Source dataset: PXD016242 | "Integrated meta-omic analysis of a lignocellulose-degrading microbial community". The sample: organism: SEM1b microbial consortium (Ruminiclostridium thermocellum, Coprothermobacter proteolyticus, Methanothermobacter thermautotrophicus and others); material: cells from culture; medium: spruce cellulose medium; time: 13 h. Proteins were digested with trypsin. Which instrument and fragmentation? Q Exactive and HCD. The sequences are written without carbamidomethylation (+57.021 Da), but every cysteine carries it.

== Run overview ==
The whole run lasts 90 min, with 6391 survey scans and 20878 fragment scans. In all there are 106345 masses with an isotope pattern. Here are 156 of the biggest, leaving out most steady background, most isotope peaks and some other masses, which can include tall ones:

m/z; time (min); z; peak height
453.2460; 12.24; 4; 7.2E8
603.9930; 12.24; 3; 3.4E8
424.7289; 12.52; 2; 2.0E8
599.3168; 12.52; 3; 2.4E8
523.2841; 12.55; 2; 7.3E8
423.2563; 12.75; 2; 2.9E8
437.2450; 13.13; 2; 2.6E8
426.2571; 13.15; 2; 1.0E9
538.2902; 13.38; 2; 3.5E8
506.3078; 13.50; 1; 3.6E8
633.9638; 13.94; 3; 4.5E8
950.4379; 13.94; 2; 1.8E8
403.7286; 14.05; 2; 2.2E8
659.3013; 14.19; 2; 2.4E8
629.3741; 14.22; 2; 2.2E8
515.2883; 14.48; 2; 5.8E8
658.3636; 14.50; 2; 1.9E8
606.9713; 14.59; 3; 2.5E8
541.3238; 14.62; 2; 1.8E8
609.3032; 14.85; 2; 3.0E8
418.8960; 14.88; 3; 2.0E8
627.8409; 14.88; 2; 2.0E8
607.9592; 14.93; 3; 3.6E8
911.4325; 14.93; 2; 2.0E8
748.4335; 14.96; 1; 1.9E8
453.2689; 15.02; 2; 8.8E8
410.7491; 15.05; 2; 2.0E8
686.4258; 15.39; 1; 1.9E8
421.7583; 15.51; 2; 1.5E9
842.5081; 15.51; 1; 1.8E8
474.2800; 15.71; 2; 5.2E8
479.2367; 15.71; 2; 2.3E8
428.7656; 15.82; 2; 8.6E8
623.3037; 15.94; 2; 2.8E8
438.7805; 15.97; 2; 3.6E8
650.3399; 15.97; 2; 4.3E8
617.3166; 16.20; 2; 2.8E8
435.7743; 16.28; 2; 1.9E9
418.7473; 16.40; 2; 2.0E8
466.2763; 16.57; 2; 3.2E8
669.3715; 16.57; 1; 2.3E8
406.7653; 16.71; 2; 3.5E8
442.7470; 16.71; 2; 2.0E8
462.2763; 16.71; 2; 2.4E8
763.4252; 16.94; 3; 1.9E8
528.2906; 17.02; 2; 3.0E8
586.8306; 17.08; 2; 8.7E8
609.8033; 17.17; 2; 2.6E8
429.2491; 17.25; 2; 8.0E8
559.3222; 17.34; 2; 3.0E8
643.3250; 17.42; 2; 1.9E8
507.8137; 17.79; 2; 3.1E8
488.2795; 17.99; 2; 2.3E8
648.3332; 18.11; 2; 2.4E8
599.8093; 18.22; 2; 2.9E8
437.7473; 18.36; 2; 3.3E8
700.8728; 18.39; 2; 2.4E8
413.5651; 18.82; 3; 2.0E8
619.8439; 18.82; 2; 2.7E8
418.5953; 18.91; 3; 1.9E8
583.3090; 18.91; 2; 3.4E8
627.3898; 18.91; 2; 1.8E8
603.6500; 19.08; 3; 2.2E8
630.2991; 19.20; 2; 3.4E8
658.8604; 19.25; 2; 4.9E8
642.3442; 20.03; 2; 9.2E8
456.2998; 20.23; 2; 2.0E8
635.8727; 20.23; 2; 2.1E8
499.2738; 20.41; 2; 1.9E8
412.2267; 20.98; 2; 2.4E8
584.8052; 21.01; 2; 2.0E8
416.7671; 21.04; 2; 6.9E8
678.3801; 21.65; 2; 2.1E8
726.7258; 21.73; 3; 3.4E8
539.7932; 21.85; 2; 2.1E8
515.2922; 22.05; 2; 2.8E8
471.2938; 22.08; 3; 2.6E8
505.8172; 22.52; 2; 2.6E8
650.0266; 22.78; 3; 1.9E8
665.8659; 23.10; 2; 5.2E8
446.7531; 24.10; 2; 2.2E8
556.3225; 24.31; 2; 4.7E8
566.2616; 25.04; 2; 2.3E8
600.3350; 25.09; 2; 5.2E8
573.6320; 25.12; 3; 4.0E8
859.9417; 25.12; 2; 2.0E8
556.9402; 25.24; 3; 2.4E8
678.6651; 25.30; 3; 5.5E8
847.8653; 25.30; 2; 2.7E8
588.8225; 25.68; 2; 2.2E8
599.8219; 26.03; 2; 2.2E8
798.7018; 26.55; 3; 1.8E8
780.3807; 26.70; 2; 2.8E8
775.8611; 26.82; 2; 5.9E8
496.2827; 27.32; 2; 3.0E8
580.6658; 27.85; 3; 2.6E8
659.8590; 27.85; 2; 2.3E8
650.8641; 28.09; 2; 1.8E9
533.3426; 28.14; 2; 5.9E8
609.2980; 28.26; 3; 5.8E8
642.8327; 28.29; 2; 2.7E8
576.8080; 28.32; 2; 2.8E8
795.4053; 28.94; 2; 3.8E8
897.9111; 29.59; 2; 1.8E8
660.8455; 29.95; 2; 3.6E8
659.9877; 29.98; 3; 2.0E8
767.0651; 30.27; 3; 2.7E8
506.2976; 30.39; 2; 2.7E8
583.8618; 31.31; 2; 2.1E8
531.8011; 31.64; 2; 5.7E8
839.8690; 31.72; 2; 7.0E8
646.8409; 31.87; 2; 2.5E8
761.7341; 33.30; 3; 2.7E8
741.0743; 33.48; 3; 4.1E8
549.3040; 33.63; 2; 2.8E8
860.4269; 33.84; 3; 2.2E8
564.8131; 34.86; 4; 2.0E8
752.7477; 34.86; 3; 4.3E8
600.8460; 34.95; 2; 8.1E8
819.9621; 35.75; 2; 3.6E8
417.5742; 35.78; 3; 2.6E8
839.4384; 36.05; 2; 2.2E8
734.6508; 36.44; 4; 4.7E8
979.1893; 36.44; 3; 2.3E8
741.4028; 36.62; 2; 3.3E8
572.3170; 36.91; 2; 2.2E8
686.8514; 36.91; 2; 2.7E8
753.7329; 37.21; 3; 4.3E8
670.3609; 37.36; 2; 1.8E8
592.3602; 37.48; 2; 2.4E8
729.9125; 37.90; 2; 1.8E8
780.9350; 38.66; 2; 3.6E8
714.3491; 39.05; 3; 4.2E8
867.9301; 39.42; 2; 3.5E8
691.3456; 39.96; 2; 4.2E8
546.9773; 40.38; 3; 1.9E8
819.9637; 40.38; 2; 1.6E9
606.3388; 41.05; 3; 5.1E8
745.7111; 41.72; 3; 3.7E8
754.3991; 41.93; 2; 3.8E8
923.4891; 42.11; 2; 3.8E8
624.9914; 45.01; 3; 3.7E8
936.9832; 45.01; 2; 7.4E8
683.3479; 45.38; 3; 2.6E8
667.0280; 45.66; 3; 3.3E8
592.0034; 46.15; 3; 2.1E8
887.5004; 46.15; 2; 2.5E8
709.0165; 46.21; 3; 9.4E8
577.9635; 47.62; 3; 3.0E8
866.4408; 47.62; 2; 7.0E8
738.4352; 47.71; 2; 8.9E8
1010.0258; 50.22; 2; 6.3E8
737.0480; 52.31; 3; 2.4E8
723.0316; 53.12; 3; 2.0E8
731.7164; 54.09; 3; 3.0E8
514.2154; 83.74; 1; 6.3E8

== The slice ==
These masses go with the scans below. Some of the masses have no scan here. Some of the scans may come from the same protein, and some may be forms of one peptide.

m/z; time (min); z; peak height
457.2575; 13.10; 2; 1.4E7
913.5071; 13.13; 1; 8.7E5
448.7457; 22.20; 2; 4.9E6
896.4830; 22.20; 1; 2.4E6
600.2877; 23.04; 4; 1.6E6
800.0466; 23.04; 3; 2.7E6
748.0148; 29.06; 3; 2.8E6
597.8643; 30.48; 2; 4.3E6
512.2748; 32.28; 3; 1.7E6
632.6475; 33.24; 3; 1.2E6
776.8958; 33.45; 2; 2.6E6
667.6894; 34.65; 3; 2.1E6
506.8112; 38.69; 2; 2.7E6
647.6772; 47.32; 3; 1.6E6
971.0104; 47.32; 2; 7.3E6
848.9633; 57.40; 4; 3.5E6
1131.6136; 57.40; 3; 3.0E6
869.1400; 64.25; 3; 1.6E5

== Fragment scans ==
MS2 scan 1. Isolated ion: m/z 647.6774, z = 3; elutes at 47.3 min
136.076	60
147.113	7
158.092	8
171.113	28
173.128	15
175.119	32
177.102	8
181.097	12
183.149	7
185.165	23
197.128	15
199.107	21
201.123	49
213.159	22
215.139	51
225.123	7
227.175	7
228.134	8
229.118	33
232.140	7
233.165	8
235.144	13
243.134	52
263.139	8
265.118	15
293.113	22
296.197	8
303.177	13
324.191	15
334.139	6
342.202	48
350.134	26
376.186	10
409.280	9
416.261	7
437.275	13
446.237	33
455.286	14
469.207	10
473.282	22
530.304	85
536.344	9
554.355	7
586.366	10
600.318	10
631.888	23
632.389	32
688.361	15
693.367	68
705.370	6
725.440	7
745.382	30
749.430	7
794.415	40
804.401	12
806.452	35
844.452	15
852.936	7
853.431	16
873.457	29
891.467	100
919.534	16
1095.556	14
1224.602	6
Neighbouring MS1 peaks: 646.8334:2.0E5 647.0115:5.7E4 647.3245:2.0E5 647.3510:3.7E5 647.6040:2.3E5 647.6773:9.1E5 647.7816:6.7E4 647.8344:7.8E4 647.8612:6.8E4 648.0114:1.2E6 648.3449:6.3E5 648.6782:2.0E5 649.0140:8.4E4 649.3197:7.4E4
Top hit: ELVIVYEGFPTYGGLAGR
Estimated confidence: 99%
Fragment assignments: 891.467: y9, 530.304: y6, 693.367: y7, 136.076: Y immonium, 243.134: b2, 215.139: a2, 342.202: b3, 794.415: y8, 446.237: y9 2+, 175.119: y1, 873.457: y9-H2O, 171.113: int GL, 350.134: int YEG, 185.165: int LV-CO, 293.113: int YE, 473.282: y5, 213.159: int LV, 199.107: int PT, 324.191: b3-H2O, 265.118: int TY, 1095.556: y11, 455.286: b4, 235.144: int VY-CO, 303.177: y3, 437.275: b4-H2O, 181.097: int PT-H2O, 536.344: b5-H2O, 263.139: int VY, 228.134: int GGL, 158.092: y1-NH3, 416.261: y4, 225.123: b2-H2O, 232.140: y2, 554.355: b5, 1224.602: y12, 334.139: int EGF

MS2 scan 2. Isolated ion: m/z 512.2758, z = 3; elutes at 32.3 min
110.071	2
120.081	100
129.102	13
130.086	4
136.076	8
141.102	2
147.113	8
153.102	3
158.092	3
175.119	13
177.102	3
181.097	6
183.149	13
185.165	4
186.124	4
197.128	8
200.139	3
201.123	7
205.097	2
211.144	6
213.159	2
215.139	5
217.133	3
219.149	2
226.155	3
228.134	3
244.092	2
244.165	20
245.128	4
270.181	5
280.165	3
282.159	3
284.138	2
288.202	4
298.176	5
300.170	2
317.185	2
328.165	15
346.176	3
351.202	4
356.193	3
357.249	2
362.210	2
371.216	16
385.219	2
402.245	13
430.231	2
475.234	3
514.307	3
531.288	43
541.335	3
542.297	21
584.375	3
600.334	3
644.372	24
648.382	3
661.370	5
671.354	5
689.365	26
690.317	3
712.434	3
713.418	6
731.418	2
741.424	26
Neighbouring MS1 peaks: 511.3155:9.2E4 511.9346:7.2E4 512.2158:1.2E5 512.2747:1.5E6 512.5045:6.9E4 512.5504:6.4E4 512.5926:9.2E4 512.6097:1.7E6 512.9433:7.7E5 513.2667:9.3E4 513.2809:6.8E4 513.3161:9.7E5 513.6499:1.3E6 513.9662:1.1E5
Top hit: unknown

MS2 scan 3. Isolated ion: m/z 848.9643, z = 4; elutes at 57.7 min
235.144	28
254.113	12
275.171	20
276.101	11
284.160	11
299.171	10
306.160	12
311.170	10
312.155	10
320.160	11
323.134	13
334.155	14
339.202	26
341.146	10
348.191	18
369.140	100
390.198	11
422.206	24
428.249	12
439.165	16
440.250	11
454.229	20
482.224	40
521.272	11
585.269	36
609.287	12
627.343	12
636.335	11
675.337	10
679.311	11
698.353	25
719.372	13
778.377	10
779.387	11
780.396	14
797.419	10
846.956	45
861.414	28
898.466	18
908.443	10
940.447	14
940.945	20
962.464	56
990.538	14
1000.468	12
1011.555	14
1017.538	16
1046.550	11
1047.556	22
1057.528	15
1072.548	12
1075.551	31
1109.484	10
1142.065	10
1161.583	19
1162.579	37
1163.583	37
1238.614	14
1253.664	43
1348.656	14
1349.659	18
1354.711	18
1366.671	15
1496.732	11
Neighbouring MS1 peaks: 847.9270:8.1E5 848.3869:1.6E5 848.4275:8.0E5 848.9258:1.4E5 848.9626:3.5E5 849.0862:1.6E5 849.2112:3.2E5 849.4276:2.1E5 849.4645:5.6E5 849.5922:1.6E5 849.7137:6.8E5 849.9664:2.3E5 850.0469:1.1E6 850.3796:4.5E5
Top hit: ISQVQYLGQLLSEAGIPIQTPVGGHAVFVDAGK
Estimated confidence: 90%
Fragment assignments: 846.956: y17 2+, 1253.664: y13, 339.202: int PIQ, 275.171: y3, 1354.711: y14, 1017.538: b9, 719.372: b6, 428.249: b4, 636.335: y6, 440.250: int PIQT, 390.198: y4, 312.155: b3-NH3, 299.171: int LGQ, 311.170: b3-H2O

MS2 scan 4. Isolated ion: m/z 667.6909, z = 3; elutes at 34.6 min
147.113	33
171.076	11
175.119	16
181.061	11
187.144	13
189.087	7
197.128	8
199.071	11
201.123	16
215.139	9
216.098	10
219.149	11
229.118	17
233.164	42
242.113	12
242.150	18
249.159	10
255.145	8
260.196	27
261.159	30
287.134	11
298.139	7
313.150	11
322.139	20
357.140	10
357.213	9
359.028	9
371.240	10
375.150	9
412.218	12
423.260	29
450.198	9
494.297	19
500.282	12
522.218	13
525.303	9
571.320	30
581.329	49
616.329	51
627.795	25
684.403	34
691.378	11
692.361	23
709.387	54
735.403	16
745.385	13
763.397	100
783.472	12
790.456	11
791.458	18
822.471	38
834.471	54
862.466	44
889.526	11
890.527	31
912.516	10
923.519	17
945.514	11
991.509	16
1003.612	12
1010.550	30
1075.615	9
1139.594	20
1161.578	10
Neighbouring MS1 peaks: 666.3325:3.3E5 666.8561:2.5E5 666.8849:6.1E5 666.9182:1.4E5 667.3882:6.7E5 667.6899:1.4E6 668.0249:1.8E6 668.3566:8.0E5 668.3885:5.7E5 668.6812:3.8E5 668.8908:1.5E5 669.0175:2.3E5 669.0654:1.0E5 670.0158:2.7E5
Top hit: none found

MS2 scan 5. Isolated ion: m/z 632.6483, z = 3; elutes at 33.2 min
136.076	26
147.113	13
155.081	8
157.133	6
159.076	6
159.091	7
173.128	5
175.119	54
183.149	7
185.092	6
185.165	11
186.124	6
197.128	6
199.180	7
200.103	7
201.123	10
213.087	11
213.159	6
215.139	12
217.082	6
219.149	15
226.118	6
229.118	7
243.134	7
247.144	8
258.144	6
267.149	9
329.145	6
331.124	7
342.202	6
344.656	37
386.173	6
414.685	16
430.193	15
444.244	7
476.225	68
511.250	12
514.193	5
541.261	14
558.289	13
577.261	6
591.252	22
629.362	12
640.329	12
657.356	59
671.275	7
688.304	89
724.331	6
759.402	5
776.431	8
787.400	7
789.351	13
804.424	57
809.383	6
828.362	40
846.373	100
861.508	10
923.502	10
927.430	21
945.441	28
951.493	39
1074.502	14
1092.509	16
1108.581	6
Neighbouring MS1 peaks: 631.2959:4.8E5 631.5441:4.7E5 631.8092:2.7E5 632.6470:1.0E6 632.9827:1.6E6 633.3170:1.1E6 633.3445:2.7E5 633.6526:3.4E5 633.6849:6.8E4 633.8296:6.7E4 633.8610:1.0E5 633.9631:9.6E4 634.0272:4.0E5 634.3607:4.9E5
Top hit: no reliable match

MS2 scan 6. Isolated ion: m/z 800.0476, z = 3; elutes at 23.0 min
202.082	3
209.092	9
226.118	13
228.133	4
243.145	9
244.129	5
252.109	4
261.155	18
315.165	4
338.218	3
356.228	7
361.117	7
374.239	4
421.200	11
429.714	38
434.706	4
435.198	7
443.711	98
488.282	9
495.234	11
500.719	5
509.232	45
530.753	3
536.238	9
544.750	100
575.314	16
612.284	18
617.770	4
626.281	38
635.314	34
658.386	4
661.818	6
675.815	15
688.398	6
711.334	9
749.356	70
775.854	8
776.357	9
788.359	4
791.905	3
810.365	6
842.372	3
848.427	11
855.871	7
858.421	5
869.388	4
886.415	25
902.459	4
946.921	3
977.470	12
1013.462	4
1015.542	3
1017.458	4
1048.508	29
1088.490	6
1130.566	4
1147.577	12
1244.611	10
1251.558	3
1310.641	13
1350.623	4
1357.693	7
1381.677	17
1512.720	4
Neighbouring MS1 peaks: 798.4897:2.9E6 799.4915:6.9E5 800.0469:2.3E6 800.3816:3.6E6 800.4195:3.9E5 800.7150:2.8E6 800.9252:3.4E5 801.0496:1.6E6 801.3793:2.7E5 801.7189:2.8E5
Top hit: RVYTDNHMAYVAECLSNINK
Estimated confidence: 99%
Fragment assignments: 544.750: b9 2+, 443.711: b7 2+, 749.356: b6, 509.232: b8 2+, 626.281: b10 2+, 635.314: b5, 1048.508: y9, 886.415: b7, 261.155: y2, 1381.677: y12, 575.314: y5, 675.815: b11 2+, 1310.641: y11, 1147.577: y10, 977.470: y8, 848.427: y7, 776.357: b13 2+ isotope, 536.238: b9-NH3 2+, 711.334: b12 2+, 488.282: y4, 243.145: y2-H2O, 775.854: b13 2+, 361.117: int AEC, 435.198: b7-NH3 2+, 855.871: b14 2+, 356.228: y3-H2O, 688.398: y6, 1088.490: b9, 858.421: a7, 244.129: y2-NH3, 500.719: b8-NH3 2+, 869.388: b7-NH3, 1512.720: y13, 374.239: y3, 1350.623: b11, 434.706: b7-H2O 2+, 228.133: int NI, 1017.458: b8, 617.770: b10-NH3 2+, 315.165: int LSN, 252.109: int NH, 946.921: b16-H2O 2+, 202.082: int SN, 1251.558: b10

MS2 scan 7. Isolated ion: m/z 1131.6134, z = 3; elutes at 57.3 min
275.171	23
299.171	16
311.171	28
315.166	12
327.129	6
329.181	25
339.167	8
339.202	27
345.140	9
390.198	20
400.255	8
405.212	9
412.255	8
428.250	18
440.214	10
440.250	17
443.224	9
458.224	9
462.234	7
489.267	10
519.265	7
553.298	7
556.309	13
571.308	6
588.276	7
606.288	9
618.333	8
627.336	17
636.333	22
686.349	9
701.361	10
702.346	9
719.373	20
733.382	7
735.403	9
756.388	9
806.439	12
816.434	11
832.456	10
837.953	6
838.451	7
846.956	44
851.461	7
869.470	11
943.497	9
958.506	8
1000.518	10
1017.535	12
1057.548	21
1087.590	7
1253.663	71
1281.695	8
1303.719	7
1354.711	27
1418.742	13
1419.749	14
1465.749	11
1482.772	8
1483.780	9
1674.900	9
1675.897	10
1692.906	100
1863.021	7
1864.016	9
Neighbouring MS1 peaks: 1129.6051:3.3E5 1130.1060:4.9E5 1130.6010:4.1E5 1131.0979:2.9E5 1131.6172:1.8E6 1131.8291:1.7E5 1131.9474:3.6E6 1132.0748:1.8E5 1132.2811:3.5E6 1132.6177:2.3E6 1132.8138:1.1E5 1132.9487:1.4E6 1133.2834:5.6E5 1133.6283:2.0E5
Same neutral mass as scan 3, at another charge and at about the same time. The peaks in common include that scan's b6, b9, y3, y4, y6, y13, y14 and y17 2+.
Top hit: ISQVQYLGQLLSEAGIPIQTPVGGHAVFVDAGK
Estimated confidence: 99%
Fragment assignments: 1692.906: y17, 1253.663: y13, 846.956: y17 2+, 311.171: b3-H2O, 339.202: int PIQ, 1354.711: y14, 329.181: b3, 275.171: y3, 636.333: y6, 1057.548: y11, 390.198: y4, 719.373: b6, 428.250: b4, 440.250: int PIQT, 627.336: y13 2+, 299.171: int LGQ, 556.309: b5, 315.166: int SQV, 806.439: y8, 1017.535: b9, 1465.749: y15-NH3, 1000.518: y10, 832.456: b7, 489.267: y5, 1675.897: y17-H2O isotope, 701.361: b6-H2O, 405.212: int QYL, 443.224: int SQVQ, 1483.780: y15 isotope, 1864.016: y19 isotope, 345.140: int SEAG, 702.346: b6-NH3, 1674.900: y17-H2O, 735.403: y7, 943.497: y9, 412.255: int LGQL, 1482.772: y15, 400.255: a4, 838.451: y17-NH3 2+, 519.265: int PVGGHA, 733.382: y15-NH3 2+, 1863.021: y19, 462.234: int QYLG, 837.953: y17-H2O 2+

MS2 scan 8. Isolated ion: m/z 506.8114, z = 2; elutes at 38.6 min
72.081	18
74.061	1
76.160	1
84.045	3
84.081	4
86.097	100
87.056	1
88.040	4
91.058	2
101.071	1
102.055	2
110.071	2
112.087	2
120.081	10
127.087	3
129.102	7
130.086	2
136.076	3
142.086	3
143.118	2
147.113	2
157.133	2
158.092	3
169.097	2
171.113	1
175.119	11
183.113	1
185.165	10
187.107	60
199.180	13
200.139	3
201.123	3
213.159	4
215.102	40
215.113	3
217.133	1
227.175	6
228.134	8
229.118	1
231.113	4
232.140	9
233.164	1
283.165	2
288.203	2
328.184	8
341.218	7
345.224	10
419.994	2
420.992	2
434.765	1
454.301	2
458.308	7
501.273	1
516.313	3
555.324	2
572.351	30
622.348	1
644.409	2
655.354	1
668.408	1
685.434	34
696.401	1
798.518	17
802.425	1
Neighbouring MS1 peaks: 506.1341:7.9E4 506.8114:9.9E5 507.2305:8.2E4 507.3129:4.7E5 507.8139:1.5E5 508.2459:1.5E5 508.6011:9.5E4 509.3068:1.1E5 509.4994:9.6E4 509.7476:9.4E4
Top hit: DVILNIIGR
Estimated confidence: 98%
Fragment assignments: 86.097: L/I immonium, 187.107: a2, 215.102: b2, 685.434: y6, 572.351: y5, 72.081: V immonium, 798.518: y7, 199.180: int IL-CO, 175.119: y1, 345.224: y3, 185.165: int VI-CO, 232.140: y2, 328.184: b3, 228.134: int LN, 341.218: int ILN, 458.308: y4, 227.175: int IL, 213.159: int VI, 88.040: a1, 200.139: int LN-CO, 215.113: y2-NH3, 158.092: y1-NH3, 454.301: int ILNI, 112.087: R-NH3 immonium, 143.118: int IG-CO, 87.056: N immonium, 171.113: int IG

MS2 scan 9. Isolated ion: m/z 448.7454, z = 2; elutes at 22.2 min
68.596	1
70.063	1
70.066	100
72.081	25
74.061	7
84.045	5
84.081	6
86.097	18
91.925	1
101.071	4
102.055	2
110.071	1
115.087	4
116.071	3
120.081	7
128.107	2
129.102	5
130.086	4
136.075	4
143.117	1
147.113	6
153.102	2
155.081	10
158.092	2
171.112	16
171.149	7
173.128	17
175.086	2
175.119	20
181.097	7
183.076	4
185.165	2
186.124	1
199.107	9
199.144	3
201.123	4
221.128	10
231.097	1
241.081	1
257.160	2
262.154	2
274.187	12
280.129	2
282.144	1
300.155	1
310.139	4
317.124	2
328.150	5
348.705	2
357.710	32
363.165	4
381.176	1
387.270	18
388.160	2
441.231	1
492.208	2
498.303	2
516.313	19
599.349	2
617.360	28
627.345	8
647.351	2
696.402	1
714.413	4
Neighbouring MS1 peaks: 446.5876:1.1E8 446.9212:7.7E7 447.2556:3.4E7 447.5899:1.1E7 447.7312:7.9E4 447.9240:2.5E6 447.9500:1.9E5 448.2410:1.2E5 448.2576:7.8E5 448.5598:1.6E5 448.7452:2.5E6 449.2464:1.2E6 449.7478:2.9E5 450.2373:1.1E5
Top hit: [Gln->pyro-Glu]-QAPTELVR
Estimated confidence: 99%
Fragment assignments: 70.066: P immonium, 357.710: y6 2+, 617.360: y5, 72.081: V immonium, 175.119: y1, 516.313: y4, 86.097: L/I immonium, 387.270: y3, 171.112: int PT-CO, 274.187: y2, 155.081: a2, 199.107: int PT, 74.061: T immonium, 181.097: int PT-H2O, 328.150: int PTE, 84.045: a1, 101.071: Q immonium, 310.139: int PTE-H2O, 183.076: b2, 714.413: y6, 363.165: b4-H2O, 280.129: b3, 257.160: y2-NH3, 498.303: y4-H2O, 348.705: y6-H2O 2+, 599.349: y5-H2O, 102.055: E immonium, 492.208: b5-H2O, 158.092: y1-NH3, 381.176: b4, 441.231: int PTEL, 696.402: y6-H2O, 231.097: int TE

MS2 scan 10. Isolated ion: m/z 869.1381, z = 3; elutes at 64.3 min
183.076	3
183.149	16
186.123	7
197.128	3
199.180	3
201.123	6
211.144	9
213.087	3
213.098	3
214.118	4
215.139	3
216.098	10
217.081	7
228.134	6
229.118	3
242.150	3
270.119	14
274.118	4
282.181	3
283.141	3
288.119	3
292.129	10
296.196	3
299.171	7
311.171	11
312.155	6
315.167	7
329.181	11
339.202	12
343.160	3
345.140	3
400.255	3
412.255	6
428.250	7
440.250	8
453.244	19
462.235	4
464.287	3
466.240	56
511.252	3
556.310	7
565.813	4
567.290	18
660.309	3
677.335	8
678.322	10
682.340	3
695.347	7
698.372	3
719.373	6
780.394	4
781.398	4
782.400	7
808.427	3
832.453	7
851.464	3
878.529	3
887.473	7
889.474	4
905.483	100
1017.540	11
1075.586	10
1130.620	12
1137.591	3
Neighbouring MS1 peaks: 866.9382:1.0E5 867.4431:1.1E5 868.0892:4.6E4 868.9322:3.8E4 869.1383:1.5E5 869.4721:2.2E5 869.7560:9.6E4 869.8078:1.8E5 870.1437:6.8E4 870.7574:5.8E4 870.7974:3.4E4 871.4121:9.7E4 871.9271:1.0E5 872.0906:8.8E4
Against scan 7, the neutral mass is about 787.43 Da lighter. The peaks in common include that scan's b3, b4, b5, b6, b7 and b9. Moved by the same mass: scan 7's y10 to 213.098 (y2 here), y11 to 270.119 (y3 here), y13 to 466.240 (y5 here), y14 to 567.290 (y6 here), y15 to 695.347 (y7 here).
Top hit: ISQVQYLGQLLSEAGIPIQTPVGGH
Estimated confidence: 99%
Fragment assignments: 905.483: y9, 466.240: y5, 453.244: y9 2+, 567.290: y6, 183.149: int IP-CO, 270.119: y3, 339.202: int PIQ, 1130.620: b10, 1017.540: b9, 311.171: b3-H2O, 329.181: b3, 216.098: int SQ, 292.129: int QY, 678.322: y7-NH3, 1075.586: y11, 211.144: int IP, 677.335: y7-H2O, 440.250: int PIQT, 428.250: b4, 887.473: y18 2+, 217.081: int SE, 832.453: b7, 556.310: b5, 695.347: y7, 315.167: int SQV, 299.171: int LGQ, 412.255: int LGQL, 719.373: b6, 228.134: int QV, 312.155: b3-NH3, 201.123: b2, 214.118: int VGG, 462.235: int QYLG, 889.474: b8, 345.140: int SEAG, 808.427: y8, 288.119: int SEA, 242.150: int QL, 400.255: a4, 213.098: y2, 197.128: int PV

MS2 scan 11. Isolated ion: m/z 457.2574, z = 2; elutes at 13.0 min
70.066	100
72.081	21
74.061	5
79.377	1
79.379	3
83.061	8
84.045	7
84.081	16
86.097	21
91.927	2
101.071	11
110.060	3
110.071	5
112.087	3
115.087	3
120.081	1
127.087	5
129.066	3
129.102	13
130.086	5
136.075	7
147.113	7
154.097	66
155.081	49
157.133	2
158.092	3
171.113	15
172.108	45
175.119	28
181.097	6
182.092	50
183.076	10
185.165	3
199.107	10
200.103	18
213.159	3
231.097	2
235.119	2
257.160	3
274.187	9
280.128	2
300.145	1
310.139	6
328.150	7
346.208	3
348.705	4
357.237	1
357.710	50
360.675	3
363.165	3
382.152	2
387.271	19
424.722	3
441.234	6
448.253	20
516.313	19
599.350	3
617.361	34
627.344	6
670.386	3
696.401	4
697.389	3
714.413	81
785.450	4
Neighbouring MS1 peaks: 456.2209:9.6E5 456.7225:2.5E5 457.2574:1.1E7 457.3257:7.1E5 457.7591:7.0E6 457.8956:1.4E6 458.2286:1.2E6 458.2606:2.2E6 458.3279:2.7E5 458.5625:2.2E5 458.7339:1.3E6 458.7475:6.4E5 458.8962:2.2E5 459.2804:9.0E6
Against scan 9, the neutral mass is about 17.02 Da heavier. Recurring here: that scan's y1, y2, y3, y4, y5, y6 and y6 2+. Shifted by that mass: scan 9's b2 to 200.103.
Top hit: QAPTELVR
Estimated confidence: 99%
Fragment assignments: 70.066: P immonium, 714.413: y6, 357.710: y6 2+, 182.092: b2-H2O, 172.108: a2, 617.361: y5, 175.119: y1, 72.081: V immonium, 86.097: L/I immonium, 448.253: precursor-H2O 2+, 516.313: y4, 387.271: y3, 200.103: b2, 171.113: int PT-CO, 101.071: a1, 199.107: int PT, 183.076: b2-NH3, 274.187: y2, 328.150: int PTE, 84.045: E-H2O immonium, 310.139: int PTE-H2O, 441.234: int PTEL, 181.097: int PT-H2O, 74.061: T immonium, 348.705: y6-H2O 2+, 785.450: y7, 696.401: y6-H2O, 599.350: y5-H2O, 257.160: y2-NH3, 697.389: y6-NH3, 158.092: y1-NH3, 213.159: int LV, 185.165: int LV-CO, 112.087: R-NH3 immonium, 280.128: b3-NH3, 231.097: int TE

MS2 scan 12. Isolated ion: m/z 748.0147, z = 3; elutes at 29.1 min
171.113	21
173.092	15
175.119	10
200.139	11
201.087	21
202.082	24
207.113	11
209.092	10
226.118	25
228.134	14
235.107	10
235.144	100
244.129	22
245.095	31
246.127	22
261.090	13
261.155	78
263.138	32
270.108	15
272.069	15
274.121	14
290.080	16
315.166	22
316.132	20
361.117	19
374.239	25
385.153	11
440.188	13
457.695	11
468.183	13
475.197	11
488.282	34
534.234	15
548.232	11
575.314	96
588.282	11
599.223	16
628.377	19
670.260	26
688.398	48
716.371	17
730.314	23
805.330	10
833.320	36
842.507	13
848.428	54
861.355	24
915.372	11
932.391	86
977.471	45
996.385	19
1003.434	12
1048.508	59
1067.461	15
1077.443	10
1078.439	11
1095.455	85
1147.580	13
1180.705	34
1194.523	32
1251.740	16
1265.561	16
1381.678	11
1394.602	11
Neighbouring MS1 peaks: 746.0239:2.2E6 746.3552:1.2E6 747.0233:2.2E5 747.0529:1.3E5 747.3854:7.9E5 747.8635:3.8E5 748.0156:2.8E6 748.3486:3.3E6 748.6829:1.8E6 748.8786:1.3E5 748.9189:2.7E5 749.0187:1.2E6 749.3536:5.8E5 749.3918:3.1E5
Relative to scan 6, the neutral mass is about 156.10 Da lighter. Recurring here: scan 6's y4, y5, y6, y7, y8, y9, y10 and y12. Moved by the same mass, divided by the ion's charge: that scan's b7 to 730.314 (b6 here), b8 to 861.355 (b7 here), b9 to 932.391 (b8 here), b10 to 1095.455 (b9 here), b10 2+ to 548.232 (b9 2+ here).
Top hit: VYTDNHMAYVAECLSNINK
Estimated confidence: 99%
Fragment assignments: 235.144: a2, 575.314: y5, 932.391: b8, 1095.455: b9, 261.155: y2, 1048.508: y9, 848.428: y7, 688.398: y6, 977.471: y8, 488.282: y4, 263.138: b2, 1194.523: b10, 374.239: y3, 202.082: int SN, 861.355: b7, 730.314: b6, 246.127: int CL-CO, 244.129: y2-NH3, 315.166: int LSN, 171.113: int VA, 201.087: int AE, 361.117: int AEC, 1265.561: b11, 290.080: int EC, 1067.461: a9, 173.092: int AE-CO, 272.069: int EC-H2O, 274.121: int CL, 228.134: int NI, 468.183: int TDNH, 1147.580: y10, 1078.439: b9-H2O isotope, 915.372: b8-NH3, 457.695: b8-H2O 2+, 1394.602: b12, 207.113: int AY-CO, 475.197: int CLSN, 200.139: int NI-CO, 1381.678: y12, 548.232: b9 2+, 235.107: int AY, 1077.443: b9-H2O

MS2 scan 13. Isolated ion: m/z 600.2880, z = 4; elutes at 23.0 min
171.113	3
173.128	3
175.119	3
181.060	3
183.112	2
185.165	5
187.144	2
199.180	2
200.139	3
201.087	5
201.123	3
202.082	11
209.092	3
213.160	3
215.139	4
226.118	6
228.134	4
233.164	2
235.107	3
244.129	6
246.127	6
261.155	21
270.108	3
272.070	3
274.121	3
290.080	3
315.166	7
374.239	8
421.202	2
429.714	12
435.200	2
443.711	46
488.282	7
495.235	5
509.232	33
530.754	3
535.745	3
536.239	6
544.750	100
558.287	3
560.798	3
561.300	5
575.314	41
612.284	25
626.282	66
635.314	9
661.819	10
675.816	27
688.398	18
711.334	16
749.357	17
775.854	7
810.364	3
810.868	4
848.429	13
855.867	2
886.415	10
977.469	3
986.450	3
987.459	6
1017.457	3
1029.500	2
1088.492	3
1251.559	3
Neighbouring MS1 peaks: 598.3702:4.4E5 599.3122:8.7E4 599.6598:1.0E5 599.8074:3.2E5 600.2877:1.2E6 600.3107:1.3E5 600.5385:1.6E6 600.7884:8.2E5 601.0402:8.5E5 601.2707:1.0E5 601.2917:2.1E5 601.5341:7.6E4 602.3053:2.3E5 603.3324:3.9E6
Same neutral mass as scan 6, at another charge and at about the same time. Shared peaks include that scan's b14 2+, y2, y3, y4, y5, y6, y7 and y8.
Top hit: RVYTDNHMAYVAECLSNINK
Estimated confidence: 99%
Fragment assignments: 544.750: b9 2+, 626.282: b10 2+, 443.711: b7 2+, 575.314: y5, 509.232: b8 2+, 675.816: b11 2+, 261.155: y2, 688.398: y6, 749.357: b6, 711.334: b12 2+, 848.429: y7, 202.082: int SN, 886.415: b7, 635.314: b5, 374.239: y3, 775.854: b13 2+, 488.282: y4, 315.166: int LSN, 536.239: b9-NH3 2+, 246.127: int CL-CO, 244.129: y2-NH3, 201.087: int AE, 228.134: int NI, 272.070: int EC-H2O, 977.469: y8, 1017.457: b8, 1088.492: b9, 201.123: int LS, 200.139: int NI-CO, 171.113: int VA, 173.128: int LS-CO, 558.287: y5-NH3, 235.107: int AY, 290.080: int EC, 274.121: int CL, 1251.559: b10, 535.745: b9-H2O 2+, 183.112: int LS-H2O, 435.200: b7-NH3 2+, 855.867: b14 2+

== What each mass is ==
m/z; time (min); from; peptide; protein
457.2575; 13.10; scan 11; QAPTELVR; Tyrosine phenol-lyase (Beta-tyrosinase) (B5Y6C5)
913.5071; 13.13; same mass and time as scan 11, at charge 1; QAPTELVR; Tyrosine phenol-lyase (Beta-tyrosinase) (B5Y6C5)
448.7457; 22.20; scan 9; [Gln->pyro-Glu]-QAPTELVR; Tyrosine phenol-lyase (Beta-tyrosinase) (B5Y6C5)
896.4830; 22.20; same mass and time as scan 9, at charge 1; [Gln->pyro-Glu]-QAPTELVR; Tyrosine phenol-lyase (Beta-tyrosinase) (B5Y6C5)
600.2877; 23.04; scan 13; RVYTDNHMAYVAECLSNINK; Tyrosine phenol-lyase (Beta-tyrosinase) (B5Y6C5)
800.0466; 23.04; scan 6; RVYTDNHMAYVAECLSNINK; Tyrosine phenol-lyase (Beta-tyrosinase) (B5Y6C5)
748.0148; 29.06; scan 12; VYTDNHMAYVAECLSNINK; Tyrosine phenol-lyase (Beta-tyrosinase) (B5Y6C5)
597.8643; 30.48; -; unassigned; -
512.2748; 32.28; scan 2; unassigned; -
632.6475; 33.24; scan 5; unassigned; -
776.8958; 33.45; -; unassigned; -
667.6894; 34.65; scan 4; unassigned; -
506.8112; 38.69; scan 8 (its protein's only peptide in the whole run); DVILNIIGR; leuC (rests on one peptide)
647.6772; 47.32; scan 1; ELVIVYEGFPTYGGLAGR; Tyrosine phenol-lyase (Beta-tyrosinase) (B5Y6C5)
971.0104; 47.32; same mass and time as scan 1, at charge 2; ELVIVYEGFPTYGGLAGR; Tyrosine phenol-lyase (Beta-tyrosinase) (B5Y6C5)
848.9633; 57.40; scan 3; ISQVQYLGQLLSEAGIPIQTPVGGHAVFVDAGK; Tyrosine phenol-lyase (Beta-tyrosinase) (B5Y6C5)
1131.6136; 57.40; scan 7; ISQVQYLGQLLSEAGIPIQTPVGGHAVFVDAGK; Tyrosine phenol-lyase (Beta-tyrosinase) (B5Y6C5)
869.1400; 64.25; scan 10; ISQVQYLGQLLSEAGIPIQTPVGGH; Tyrosine phenol-lyase (Beta-tyrosinase) (B5Y6C5)

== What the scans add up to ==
- Scans 1, 3, 6, 7, 9, 10, 11, 12 and 13: 6 peptides of Tyrosine phenol-lyase (Beta-tyrosinase) (COPRO5265_1547, B5Y6C5, Coprothermobacter proteolyticus). These scans cover residues 280-297, 319-351, 389-396 and 402-421 of its 448 residues.